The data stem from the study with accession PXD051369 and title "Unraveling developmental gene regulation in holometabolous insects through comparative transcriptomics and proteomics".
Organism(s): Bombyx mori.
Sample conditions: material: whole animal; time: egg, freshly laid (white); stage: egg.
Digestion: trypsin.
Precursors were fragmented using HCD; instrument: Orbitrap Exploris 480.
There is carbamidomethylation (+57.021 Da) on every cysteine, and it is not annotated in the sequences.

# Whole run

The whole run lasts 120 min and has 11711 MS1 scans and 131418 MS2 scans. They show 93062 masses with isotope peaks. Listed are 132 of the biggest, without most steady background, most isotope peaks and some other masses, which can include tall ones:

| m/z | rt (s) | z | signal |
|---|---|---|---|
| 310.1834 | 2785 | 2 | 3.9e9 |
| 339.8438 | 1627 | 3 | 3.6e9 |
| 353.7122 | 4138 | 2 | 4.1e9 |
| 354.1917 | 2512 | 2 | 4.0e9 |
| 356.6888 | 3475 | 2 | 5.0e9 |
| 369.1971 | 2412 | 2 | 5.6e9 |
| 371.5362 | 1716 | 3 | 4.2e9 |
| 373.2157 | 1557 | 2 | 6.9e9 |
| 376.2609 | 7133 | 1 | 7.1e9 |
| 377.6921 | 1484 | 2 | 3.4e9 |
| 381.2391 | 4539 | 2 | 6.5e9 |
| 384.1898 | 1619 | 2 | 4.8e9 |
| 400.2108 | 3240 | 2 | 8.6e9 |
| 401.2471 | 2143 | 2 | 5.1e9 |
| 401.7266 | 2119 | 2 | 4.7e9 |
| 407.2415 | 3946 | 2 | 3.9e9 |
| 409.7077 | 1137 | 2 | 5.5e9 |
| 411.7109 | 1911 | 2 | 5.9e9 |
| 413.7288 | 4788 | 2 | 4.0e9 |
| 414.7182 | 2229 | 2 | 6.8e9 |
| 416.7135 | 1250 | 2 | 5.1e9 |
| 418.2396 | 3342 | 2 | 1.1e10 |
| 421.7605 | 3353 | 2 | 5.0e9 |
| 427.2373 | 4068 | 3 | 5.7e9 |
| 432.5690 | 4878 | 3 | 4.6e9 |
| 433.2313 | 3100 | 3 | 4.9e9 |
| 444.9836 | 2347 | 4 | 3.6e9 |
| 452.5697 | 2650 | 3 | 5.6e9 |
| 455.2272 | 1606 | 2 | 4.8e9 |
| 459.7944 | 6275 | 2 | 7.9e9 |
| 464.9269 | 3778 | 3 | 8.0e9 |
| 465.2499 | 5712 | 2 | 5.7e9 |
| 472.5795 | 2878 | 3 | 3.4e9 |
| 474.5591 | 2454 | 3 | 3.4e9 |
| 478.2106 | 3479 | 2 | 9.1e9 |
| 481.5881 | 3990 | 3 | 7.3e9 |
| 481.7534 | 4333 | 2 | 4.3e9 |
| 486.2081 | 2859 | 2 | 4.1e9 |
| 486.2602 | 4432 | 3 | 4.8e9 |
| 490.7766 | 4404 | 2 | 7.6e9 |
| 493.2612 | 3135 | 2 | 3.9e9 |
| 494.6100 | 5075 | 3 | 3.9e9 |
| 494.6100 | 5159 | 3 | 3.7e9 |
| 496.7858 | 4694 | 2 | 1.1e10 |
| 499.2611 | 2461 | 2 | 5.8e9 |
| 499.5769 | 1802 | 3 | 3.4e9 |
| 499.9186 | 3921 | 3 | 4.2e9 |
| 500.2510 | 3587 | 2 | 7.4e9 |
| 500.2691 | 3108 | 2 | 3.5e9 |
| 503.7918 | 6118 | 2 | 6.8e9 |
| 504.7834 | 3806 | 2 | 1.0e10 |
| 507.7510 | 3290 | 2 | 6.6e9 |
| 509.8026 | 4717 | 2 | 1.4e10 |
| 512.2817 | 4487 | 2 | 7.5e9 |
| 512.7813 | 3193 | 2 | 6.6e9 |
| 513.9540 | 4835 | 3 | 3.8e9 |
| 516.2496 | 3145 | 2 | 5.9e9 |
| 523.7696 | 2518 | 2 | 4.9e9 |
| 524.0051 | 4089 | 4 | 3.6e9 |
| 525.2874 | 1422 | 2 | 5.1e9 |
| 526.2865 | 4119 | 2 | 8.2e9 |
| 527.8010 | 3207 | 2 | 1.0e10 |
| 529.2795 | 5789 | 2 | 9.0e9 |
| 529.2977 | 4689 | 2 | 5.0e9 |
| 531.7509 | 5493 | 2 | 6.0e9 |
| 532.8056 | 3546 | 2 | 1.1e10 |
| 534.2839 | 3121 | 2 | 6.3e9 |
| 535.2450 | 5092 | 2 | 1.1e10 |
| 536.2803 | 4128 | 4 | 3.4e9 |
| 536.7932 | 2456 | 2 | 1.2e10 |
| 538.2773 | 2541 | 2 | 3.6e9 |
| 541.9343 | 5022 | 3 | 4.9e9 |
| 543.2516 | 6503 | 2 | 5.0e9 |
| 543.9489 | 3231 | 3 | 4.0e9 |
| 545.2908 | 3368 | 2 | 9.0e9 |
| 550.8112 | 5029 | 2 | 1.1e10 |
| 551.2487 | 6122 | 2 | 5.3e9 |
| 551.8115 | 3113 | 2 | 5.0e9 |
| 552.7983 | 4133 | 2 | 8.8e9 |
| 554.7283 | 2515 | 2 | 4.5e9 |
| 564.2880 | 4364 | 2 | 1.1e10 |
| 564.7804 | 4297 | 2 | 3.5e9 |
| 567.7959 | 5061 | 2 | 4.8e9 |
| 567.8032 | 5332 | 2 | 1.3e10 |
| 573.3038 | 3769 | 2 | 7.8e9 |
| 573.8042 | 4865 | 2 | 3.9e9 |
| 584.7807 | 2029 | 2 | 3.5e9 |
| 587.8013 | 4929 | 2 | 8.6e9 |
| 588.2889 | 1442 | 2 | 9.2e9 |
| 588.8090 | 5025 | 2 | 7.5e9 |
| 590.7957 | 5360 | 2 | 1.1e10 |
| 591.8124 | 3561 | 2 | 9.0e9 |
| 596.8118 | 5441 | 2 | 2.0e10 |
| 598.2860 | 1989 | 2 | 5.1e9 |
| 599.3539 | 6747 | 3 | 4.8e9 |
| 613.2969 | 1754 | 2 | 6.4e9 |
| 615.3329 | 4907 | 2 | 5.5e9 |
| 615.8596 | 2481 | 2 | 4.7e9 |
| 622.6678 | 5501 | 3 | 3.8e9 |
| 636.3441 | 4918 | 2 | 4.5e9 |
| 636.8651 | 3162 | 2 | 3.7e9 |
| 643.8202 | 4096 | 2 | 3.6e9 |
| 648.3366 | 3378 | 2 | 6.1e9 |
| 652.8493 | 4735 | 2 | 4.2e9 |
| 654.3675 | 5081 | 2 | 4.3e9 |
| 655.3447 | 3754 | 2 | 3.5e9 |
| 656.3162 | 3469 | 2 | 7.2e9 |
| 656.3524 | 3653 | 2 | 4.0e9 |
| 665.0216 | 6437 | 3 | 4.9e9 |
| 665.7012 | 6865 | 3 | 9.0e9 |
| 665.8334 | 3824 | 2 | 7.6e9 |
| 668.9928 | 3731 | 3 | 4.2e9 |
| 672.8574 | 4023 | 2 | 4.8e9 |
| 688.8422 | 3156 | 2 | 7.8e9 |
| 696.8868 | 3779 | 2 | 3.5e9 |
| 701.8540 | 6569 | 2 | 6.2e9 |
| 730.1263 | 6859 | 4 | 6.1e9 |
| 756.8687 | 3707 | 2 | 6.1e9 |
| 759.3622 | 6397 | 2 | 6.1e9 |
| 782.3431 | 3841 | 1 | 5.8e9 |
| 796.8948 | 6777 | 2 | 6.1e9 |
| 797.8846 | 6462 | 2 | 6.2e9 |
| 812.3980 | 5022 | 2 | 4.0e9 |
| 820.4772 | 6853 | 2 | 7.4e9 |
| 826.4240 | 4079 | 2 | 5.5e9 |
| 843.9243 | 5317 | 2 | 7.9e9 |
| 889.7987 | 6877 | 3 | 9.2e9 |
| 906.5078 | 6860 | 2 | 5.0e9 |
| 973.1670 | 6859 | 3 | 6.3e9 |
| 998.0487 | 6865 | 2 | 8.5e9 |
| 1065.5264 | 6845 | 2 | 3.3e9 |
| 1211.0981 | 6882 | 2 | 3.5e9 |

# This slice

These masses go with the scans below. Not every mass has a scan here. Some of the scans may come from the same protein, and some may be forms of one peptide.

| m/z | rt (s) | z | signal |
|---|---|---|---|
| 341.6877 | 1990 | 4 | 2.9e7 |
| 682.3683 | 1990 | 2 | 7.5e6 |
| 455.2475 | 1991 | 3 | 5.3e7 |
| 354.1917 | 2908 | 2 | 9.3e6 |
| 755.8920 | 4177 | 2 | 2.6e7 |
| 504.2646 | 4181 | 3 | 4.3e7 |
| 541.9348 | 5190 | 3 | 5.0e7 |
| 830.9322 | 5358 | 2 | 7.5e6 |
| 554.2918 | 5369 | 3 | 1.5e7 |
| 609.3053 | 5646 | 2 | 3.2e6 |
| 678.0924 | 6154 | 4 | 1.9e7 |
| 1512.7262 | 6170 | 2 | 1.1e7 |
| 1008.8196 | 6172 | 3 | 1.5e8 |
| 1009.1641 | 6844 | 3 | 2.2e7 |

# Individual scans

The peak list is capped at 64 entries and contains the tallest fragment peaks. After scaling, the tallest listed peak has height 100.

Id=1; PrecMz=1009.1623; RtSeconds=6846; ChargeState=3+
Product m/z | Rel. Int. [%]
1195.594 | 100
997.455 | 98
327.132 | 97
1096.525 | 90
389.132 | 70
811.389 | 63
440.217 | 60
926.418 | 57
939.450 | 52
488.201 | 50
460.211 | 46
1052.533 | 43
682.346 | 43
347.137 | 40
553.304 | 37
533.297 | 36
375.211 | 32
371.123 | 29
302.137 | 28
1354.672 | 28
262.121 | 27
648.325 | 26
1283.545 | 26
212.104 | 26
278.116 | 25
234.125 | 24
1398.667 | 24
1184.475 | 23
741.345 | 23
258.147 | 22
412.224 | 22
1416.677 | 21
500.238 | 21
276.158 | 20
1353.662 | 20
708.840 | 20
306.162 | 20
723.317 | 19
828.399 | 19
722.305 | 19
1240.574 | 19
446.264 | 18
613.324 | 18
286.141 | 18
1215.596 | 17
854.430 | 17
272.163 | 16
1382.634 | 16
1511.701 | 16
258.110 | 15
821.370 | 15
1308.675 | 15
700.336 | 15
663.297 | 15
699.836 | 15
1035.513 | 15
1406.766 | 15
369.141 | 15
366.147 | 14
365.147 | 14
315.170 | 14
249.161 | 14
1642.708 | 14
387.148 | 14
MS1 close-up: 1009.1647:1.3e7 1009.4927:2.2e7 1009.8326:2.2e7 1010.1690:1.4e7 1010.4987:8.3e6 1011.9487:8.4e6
What each peak is: 276.158 is y2+ +EK, 446.264 is y4+ +AV, 533.297 is y5+ +S, 648.325 is y6+ +D, 811.389 is y7+ +Y, 926.418 is y8+ +D, 997.455 is y9+ +A, 1096.525 is y10+ +V, 1195.594 is y11+ +V, 1308.675 is y12+ +I, 302.137 is b3+ +SDV, 741.345 is b7+, 854.430 is b8+ +L, 1240.574 is b11+ +EEQ, 1353.662 is b12+ +L, 258.147 is y2-H2O+, 828.399 is y15-NH3++, 286.141 is internal-VAD, 315.170 is internal-NSI, 327.132 is internal-PND, 347.137 is internal-YNS-H2O, 365.147 is internal-YNS, 440.217 is internal-PNDI, 500.238 is internal-LEEQ, 553.304 is internal-PNDIL, 682.346 is internal-PNDILE, 1354.672 is b12+ M+1
ID: SDVPNDILEEQLYNSIVVADYDSAVEK
Posterior probability: 99%
Lower-ranked matches: none

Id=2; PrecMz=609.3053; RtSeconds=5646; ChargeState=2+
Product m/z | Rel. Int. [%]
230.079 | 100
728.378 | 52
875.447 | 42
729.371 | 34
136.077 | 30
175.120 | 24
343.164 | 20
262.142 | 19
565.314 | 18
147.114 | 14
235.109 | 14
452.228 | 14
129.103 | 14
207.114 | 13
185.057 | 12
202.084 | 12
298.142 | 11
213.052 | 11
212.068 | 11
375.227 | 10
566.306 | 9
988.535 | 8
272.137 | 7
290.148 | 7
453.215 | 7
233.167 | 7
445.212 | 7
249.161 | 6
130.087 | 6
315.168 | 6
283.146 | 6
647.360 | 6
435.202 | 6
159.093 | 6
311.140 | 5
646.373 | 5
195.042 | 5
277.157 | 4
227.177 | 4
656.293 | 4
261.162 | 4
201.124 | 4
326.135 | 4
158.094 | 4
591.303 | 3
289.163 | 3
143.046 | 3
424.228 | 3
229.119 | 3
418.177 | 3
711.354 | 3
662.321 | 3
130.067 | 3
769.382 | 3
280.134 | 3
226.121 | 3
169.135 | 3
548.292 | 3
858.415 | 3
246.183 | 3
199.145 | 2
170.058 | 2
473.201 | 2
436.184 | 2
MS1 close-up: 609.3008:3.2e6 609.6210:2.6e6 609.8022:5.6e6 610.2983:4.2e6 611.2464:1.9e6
What each peak is: 175.120 is y1+ +R, 289.163 is y2+ +N, 452.228 is y3+ +Y, 565.314 is y4+ +I, 728.378 is y5+ +Y, 875.447 is y6+ +F, 988.535 is y7+ +L, 230.079 is b2+ +DN, 343.164 is b3+ +L, 158.094 is y1-NH3+, 272.137 is y2-NH3+, 435.202 is y3-NH3+, 548.292 is y4-NH3+, 711.354 is y5-NH3+, 858.415 is y6-NH3+, 212.068 is b2-H2O+, 213.052 is b2-NH3+, 326.135 is b3-NH3+, 473.201 is b4-NH3+, 202.084 is a2+, 315.168 is a3+, 233.167 is internal-LF-CO, 249.161 is internal-YI-CO, 261.162 is internal-LF, 277.157 is internal-YI, 283.146 is internal-FY-CO, 311.140 is internal-FY, 424.228 is internal-LFY, 136.077 is imm Y
ID: DNLFYIYNR
Posterior probability: 99%
Lower-ranked matches: none

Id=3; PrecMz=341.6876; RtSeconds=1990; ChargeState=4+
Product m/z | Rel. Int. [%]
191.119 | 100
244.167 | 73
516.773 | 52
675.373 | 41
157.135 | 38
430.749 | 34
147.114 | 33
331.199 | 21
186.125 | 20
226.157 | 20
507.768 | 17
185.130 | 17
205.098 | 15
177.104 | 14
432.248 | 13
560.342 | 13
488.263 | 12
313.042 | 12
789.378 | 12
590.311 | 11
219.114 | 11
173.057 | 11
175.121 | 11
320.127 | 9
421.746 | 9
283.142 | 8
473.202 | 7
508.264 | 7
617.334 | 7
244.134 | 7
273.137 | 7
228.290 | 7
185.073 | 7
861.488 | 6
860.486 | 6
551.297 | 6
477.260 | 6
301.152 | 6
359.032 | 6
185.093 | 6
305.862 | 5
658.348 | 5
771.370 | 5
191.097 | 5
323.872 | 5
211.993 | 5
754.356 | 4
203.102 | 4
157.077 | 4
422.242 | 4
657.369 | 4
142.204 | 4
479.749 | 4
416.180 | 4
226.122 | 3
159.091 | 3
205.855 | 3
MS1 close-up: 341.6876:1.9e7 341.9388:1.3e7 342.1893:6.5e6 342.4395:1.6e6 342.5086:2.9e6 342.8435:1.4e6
What each peak is: 147.114 is y1+ +K, 244.167 is y2+ +P, 331.199 is y3+ +S, 432.248 is y4+ +T, 560.342 is y5+ +K, 675.373 is y6+ +D, 860.486 is y8+ +GK, 430.749 is y8++, 488.263 is y9++ +D, 516.773 is y10++ +G, 590.311 is y11++ +F, 185.130 is b2+ +LA, 226.157 is y2-H2O+, 658.348 is y6-NH3+, 421.746 is y8-H2O++, 479.749 is y9-NH3++, 507.768 is y10-H2O++, 508.264 is b10-H2O++, 157.135 is a2+, 173.057 is internal-GD, 177.104 is internal-FG-CO, 185.093 is internal-SP, 186.125 is internal-GK, 191.119 is internal-AF-CO, 205.098 is internal-FG, 219.114 is internal-AF, 301.152 is internal-DGK, 320.127 is internal-FGD, 416.180 is internal-DGKD, 861.488 is y8+ M+1
ID: LAFGDGKDKTSPK
Posterior probability: 99%
Lower-ranked matches: none

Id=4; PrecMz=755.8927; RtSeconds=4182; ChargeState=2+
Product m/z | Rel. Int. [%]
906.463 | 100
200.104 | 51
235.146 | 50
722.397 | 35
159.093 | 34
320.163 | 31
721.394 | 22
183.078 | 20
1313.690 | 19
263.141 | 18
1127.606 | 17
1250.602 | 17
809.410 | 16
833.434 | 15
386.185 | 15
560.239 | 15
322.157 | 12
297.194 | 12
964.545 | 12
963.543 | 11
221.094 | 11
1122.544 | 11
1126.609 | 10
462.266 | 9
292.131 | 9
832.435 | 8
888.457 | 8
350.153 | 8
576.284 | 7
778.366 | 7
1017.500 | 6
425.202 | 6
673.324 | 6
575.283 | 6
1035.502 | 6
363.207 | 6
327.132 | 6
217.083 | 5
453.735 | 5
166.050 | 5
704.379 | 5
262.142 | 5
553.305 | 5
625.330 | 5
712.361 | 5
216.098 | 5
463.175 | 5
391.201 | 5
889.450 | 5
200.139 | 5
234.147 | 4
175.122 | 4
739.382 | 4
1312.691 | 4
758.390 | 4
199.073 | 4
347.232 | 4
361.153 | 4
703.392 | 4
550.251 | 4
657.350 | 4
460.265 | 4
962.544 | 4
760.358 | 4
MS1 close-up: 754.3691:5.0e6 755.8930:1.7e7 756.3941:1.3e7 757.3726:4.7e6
What each peak is: 262.142 is y2+ +DK, 425.202 is y3+ +Y, 553.305 is y4+ +K, 721.394 is y6+ +PA, 962.544 is y8+ +LQ, 200.104 is b2+ +AQ, 386.185 is b3+ +W, 625.330 is b10++, 703.392 is y6-H2O+, 704.379 is y6-NH3+, 832.435 is y7-NH3+, 183.078 is b2-NH3+, 297.194 is internal-PAK, 363.207 is internal-AKY, 575.283 is internal-PAKYD, 159.093 is imm W
ID: AQWYLQPAKYDK
Posterior probability: 99%
Lower-ranked matches: none
Looks chimeric with: VYGASEPPSYDLSK, charge 2, m/z 756.87; its peaks: 234.147 is y2+, 263.141 is b2+, 320.163 is b3+, 347.232 is y3+, 391.201 is b4+, 712.361 is y6+, 809.410 is y7+, 906.463 is y8+, 1035.502 is y9+, 1122.544 is y10+, 1250.602 is y12+

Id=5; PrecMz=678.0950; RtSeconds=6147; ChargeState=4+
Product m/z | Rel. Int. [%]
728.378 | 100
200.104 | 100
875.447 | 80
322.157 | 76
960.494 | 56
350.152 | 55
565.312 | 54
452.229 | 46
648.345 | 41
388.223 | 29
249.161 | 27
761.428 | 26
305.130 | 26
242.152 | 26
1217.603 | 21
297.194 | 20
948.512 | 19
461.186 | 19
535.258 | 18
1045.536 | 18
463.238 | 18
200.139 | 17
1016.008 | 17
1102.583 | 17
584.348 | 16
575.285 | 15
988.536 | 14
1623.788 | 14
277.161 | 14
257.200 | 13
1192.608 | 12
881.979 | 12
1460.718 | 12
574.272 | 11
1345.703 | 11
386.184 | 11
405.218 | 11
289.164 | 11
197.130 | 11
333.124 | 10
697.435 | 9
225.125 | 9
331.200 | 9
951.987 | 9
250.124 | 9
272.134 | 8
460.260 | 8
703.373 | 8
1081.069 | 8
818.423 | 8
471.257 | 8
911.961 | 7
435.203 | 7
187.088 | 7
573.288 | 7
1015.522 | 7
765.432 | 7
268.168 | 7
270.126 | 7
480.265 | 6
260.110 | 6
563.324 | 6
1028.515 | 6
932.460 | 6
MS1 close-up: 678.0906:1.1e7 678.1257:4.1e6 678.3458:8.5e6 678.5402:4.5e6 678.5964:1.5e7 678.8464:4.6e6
Relative to scan 4, this peptide measures about 1198.58 Da heavier. Shared peaks include scan 4's b2+ and b3+. Moved by the same mass: scan 4's y2+ to 1460.718 (y11+ here), y3+ to 1623.788 (y12+ here).
What each peak is: 289.164 is y2+ +NR, 452.229 is y3+ +Y, 565.312 is y4+ +I, 728.378 is y5+ +Y, 875.447 is y6+ +F, 988.536 is y7+ +L, 1102.583 is y8+ +N, 1217.603 is y9+ +D, 1345.703 is y10+ +K, 1460.718 is y11+ +D, 1623.788 is y12+ +Y, 911.961 is y14++ +AK, 960.494 is y15++ +P, 1081.069 is y17++ +LQ, 200.104 is b2+ +AQ, 386.184 is b3+ +W, 272.134 is y2-NH3+, 435.203 is y3-NH3+, 951.987 is y15-NH3++, 1015.522 is y16-H2O++, 1016.008 is y16-NH3++, 200.139 is internal-AK, 242.152 is internal-LQ, 297.194 is internal-PAK, 322.157 is internal-WY-CO, 350.152 is internal-WY, 405.218 is internal-YLQ, 460.260 is internal-PAKY, 463.238 is internal-WYL, 471.257 is internal-KDNL, 575.285 is internal-PAKYD
ID: AQWYLQPAKYDKDNLFYIYNR
Posterior probability: 99%
Lower-ranked matches: none

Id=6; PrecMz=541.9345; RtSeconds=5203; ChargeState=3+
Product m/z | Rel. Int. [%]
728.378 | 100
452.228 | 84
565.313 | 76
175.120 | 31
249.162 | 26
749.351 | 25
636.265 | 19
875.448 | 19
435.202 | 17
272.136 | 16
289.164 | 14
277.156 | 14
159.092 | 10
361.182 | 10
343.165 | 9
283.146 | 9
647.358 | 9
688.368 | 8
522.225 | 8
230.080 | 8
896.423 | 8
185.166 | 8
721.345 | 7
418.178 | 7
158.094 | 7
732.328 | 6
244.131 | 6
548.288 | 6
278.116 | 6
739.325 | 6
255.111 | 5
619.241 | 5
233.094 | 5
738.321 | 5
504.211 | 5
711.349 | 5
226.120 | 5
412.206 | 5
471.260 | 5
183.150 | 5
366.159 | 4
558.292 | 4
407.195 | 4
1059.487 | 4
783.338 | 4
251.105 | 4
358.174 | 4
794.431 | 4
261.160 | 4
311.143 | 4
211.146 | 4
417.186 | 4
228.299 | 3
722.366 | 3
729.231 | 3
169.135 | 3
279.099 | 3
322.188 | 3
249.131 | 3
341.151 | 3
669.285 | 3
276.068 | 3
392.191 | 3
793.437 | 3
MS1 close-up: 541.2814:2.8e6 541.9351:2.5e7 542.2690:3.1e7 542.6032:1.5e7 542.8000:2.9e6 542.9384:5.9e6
Relative to scan 2, the neutral mass is about 406.19 Da heavier. Shared peaks include that scan's y1+, y2+, y3+, y4+, y5+ and y6+. Moved by the same mass: that scan's b2+ to 636.265 (b5+ here), b3+ to 749.351 (b6+ here).
What each peak is: 175.120 is y1+ +R, 289.164 is y2+ +N, 452.228 is y3+ +Y, 565.313 is y4+ +I, 728.378 is y5+ +Y, 875.448 is y6+ +F, 279.099 is b2+ +YD, 407.195 is b3+ +K, 522.225 is b4+ +D, 636.265 is b5+ +N, 749.351 is b6+ +L, 896.423 is b7+ +F, 1059.487 is b8+ +Y, 158.094 is y1-NH3+, 272.136 is y2-NH3+, 435.202 is y3-NH3+, 548.288 is y4-NH3+, 711.349 is y5-NH3+, 504.211 is b4-H2O+, 619.241 is b5-NH3+, 732.328 is b6-NH3+, 251.105 is a2+, 230.080 is internal-DN, 244.131 is internal-DK, 249.162 is internal-YI-CO, 261.160 is internal-LF, 277.156 is internal-YI, 278.116 is internal-YN, 283.146 is internal-FY-CO, 311.143 is internal-FY, 343.165 is internal-DNL, 358.174 is internal-KDN, 471.260 is internal-KDNL
ID: YDKDNLFYIYNR
Posterior probability: 99%
Lower-ranked matches: none

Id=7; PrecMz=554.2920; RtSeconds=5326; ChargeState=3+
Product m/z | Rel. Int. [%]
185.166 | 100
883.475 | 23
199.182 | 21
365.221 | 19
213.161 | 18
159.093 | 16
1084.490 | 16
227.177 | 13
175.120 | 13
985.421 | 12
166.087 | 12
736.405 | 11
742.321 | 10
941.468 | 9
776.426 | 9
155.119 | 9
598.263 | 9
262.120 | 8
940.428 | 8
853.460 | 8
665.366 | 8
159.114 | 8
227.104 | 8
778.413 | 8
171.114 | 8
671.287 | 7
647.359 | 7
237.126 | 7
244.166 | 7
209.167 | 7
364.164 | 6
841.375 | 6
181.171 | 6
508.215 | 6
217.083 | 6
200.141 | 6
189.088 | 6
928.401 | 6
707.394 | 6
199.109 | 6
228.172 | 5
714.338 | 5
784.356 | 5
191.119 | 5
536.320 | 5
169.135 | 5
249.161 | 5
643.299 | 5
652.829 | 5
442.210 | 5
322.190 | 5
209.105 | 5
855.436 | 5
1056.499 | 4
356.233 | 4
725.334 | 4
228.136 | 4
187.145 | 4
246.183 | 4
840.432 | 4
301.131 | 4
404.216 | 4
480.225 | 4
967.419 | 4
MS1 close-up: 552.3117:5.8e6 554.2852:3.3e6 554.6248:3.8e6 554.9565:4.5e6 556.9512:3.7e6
What each peak is: 166.087 is y1+ +F, 237.126 is y2+ +A, 365.221 is y3+ +K, 707.394 is y6+ +WGV, 652.829 is y11++, 213.161 is b2+ +VI, 185.166 is a2+, 356.233 is internal-GVKA, 364.164 is internal-PEH, 598.263 is internal-PEHYA, 159.093 is imm W
ID: VIGSPEHYAWGVKAF
Posterior probability: 99%
Lower-ranked matches: none

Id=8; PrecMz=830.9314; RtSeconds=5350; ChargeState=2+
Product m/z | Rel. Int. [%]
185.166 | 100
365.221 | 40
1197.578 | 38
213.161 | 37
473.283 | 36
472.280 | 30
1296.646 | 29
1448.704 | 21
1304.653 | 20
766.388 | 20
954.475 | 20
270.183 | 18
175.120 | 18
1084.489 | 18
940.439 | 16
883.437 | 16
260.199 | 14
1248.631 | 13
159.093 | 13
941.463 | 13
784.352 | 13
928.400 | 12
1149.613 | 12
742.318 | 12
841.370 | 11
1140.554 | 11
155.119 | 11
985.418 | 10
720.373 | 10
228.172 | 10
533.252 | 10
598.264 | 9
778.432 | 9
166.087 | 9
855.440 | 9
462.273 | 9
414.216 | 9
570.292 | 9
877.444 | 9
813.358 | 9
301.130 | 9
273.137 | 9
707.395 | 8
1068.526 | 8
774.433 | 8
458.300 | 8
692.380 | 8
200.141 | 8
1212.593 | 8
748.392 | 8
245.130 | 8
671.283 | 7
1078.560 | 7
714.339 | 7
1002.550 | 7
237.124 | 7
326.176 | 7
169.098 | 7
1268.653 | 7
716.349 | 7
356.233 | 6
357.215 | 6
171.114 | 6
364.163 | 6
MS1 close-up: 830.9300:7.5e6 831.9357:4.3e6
Same neutral mass as scan 7, in a different charge state and at about the same time. The peaks in common include scan 7's b2+, y1+, y2+, y3+ and y6+.
What each peak is: 166.087 is y1+ +F, 237.124 is y2+ +A, 365.221 is y3+ +K, 707.395 is y6+ +WGV, 778.432 is y7+ +A, 1078.560 is y9+ +HY, 1304.653 is y11+ +PE, 1448.704 is y13+ +GS, 213.161 is b2+ +VI, 270.183 is b3+ +G, 357.215 is b4+ +S, 720.373 is b7+ +PEH, 883.437 is b8+ +Y, 954.475 is b9+ +A, 1140.554 is b10+ +W, 1197.578 is b11+ +G, 1296.646 is b12+ +V, 748.392 is b14++ +KA, 716.349 is y13-NH3++, 185.166 is a2+, 692.380 is a7+, 855.440 is a8+, 1268.653 is a12+, 171.114 is internal-IG, 200.141 is internal-KA, 228.172 is internal-VK, 273.137 is internal-HY-CO, 301.130 is internal-HY, 356.233 is internal-GVKA, 364.163 is internal-PEH, 414.216 is internal-AWGV, 598.264 is internal-PEHYA, 784.352 is internal-PEHYAW, 159.093 is imm W
ID: VIGSPEHYAWGVKAF
Posterior probability: 99%
Lower-ranked matches: none

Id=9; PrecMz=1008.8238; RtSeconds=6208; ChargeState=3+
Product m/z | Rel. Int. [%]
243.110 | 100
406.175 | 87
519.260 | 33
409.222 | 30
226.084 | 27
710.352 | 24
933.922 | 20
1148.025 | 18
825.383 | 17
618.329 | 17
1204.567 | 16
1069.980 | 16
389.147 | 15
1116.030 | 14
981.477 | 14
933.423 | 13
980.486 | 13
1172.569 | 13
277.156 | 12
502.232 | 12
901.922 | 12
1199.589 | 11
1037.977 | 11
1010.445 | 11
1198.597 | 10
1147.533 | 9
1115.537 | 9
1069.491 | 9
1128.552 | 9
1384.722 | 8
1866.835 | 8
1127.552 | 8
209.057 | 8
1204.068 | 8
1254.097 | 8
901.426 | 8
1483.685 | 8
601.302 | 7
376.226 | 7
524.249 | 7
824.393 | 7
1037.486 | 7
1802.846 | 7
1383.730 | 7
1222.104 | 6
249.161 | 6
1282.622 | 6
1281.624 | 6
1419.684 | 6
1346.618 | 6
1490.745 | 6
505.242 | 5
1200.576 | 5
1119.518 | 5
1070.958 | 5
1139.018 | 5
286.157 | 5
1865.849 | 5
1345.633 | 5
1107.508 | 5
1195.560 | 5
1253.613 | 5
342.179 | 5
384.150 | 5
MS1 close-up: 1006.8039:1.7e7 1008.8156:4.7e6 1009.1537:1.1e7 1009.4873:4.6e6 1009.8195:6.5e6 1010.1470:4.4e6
What each peak is: 409.222 is y3+ +SFR, 524.249 is y4+ +D, 710.352 is y6+ +SV, 824.393 is y7+ +N, 980.486 is y9+ +GV, 1127.552 is y10+ +F, 1198.597 is y11+ +A, 1345.633 is y12+ +M[Oxidation], 1865.849 is y17+, 933.423 is y17++, 1147.533 is y22++, 1204.068 is y23++ +L, 1253.613 is y24++ +V, 243.110 is b2+ +NQ, 406.175 is b3+ +Y, 519.260 is b4+ +L, 618.329 is b5+ +V, 1281.624 is y12-CH4SO+, 901.426 is y17-CH4SO++, 1139.018 is y22-NH3++, 1195.560 is y23-NH3++, 226.084 is b2-NH3+, 389.147 is b3-NH3+, 502.232 is b4-NH3+, 601.302 is b5-NH3+, 249.161 is internal-YL-CO, 277.156 is internal-YL, 376.226 is internal-YLV, 901.922 is y17-CH4SO++ M+1, 933.922 is y17++ M+1, 1128.552 is y10+ M+1, 1148.025 is y22++ M+1, 1204.567 is y23++ M+1, 1282.622 is y12-CH4SO+ M+1
ID: NQYLVLGVGTNPNGDHM[Oxidation]AFGVNSVDSFR
Posterior probability: 99%
Lower-ranked matches: none

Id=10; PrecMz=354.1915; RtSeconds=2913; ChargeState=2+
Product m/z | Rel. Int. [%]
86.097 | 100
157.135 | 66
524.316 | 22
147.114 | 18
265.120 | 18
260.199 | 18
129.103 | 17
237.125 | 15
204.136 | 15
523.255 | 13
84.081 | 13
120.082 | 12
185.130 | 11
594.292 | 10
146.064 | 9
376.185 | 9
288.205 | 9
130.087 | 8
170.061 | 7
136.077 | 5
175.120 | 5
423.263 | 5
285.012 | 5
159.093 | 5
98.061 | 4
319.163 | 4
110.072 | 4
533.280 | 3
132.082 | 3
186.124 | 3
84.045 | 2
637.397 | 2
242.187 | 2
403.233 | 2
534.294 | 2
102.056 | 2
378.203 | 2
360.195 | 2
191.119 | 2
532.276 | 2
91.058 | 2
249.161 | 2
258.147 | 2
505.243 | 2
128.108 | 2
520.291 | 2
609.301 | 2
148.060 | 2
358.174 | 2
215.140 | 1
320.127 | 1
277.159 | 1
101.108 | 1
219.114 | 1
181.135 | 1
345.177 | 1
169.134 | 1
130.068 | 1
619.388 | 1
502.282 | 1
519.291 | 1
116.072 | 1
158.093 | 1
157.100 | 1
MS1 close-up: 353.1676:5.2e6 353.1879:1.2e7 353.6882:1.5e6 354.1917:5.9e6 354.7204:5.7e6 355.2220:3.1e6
Relative to scan 3, this peptide measures about 656.35 Da lighter. Shared peaks include that scan's b2+ and y1+. Moved by the same mass: scan 3's y8+ to 204.136 (y2+ here).
What each peak is: 147.114 is y1+ +K, 204.136 is y2+ +G, 319.163 is y3+ +D, 376.185 is y4+ +G, 523.255 is y5+ +F, 594.292 is y6+ +A, 185.130 is b2+ +LA, 129.103 is y1-H2O+, 130.087 is y1-NH3+, 186.124 is y2-H2O+, 358.174 is y4-H2O+, 505.243 is y5-H2O+, 157.135 is a2+, 191.119 is internal-AF-CO, 219.114 is internal-AF, 320.127 is internal-FGD, 84.081 is imm K-NH3, 86.097 is imm L/I, 101.108 is imm K, 120.082 is imm F
ID: LAFGDGK
Posterior probability: 99%
Lower-ranked matches: none

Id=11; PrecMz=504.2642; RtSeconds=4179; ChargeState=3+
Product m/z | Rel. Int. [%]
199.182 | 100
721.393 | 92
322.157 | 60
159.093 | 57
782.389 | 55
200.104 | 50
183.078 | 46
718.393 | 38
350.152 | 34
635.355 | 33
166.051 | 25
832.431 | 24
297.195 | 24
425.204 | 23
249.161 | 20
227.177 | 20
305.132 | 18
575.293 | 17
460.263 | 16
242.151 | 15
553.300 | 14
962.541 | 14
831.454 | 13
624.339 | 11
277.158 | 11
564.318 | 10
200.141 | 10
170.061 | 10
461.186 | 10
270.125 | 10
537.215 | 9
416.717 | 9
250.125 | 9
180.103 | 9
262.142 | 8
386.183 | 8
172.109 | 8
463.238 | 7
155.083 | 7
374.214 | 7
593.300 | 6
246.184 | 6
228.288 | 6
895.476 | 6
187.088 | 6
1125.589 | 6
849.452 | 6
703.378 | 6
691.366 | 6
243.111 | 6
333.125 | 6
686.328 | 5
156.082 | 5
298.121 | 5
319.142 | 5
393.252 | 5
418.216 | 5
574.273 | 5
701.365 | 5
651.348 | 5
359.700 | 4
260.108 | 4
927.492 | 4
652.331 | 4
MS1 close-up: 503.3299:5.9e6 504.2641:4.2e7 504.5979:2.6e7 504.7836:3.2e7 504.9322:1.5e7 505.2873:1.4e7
The same neutral mass as scan 4, at another charge and at about the same time. Recurring here: scan 4's b2+, b3+, y2+, y3+, y4+, y6+ and y8+.
What each peak is: 262.142 is y2+ +DK, 425.204 is y3+ +Y, 553.300 is y4+ +K, 277.158 is y4++, 624.339 is y5+ +A, 721.393 is y6+ +P, 849.452 is y7+ +Q, 962.541 is y8+ +L, 1125.589 is y9+ +Y, 200.104 is b2+ +AQ, 386.183 is b3+ +W, 703.378 is y6-H2O+, 831.454 is y7-H2O+, 832.431 is y7-NH3+, 416.717 is y7-NH3++, 183.078 is b2-NH3+, 172.109 is a2+, 297.195 is internal-PAK, 463.238 is internal-WYL, 159.093 is imm W
ID: AQWYLQPAKYDK
Posterior probability: 99%
Lower-ranked matches: none
Looks chimeric with: LIM[Oxidation]AGNFVK, charge 2, m/z 504.78; its peaks: 227.177 is b2+, 246.184 is y2+, 374.214 is b3+, 393.252 is y3+, 564.318 is y5+, 635.355 is y6+, 782.389 is y7+, 895.476 is y8+

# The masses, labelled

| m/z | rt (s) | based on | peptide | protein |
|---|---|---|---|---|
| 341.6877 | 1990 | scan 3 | LAFGDGKDKTSPK | a variant or close relative of LP3 |
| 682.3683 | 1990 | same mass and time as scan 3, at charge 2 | LAFGDGKDKTSPK | a variant or close relative of LP3 |
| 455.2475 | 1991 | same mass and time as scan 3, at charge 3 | LAFGDGKDKTSPK | a variant or close relative of LP3 |
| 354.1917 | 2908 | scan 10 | LAFGDGK | a variant or close relative of LP3 |
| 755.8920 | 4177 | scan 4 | AQWYLQPAKYDK | a variant or close relative of LP3 |
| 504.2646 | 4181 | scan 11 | AQWYLQPAKYDK | a variant or close relative of LP3 |
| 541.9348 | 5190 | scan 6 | YDKDNLFYIYNR | a variant or close relative of LP3 |
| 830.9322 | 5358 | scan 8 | VIGSPEHYAWGVKAF | a variant or close relative of LP3 |
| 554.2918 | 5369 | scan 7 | VIGSPEHYAWGVKAF | a variant or close relative of LP3 |
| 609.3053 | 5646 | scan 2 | DNLFYIYNR | a variant or close relative of LP3 |
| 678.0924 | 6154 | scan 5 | AQWYLQPAKYDKDNLFYIYNR | a variant or close relative of LP3 |
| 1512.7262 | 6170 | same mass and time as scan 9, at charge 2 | NQYLVLGVGTNPNGDHM[Oxidation]AFGVNSVDSFR | a variant or close relative of LP3 |
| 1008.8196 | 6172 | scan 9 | NQYLVLGVGTNPNGDHM[Oxidation]AFGVNSVDSFR | a variant or close relative of LP3 |
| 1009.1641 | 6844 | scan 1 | SDVPNDILEEQLYNSIVVADYDSAVEK | a variant or close relative of LP3 |

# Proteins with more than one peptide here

- Scans 1, 2, 3, 4, 5, 6, 7, 8, 9, 10 and 11: 9 peptides of Low molecular mass lipoprotein 3 (LP3, Q00802) or of its close relatives.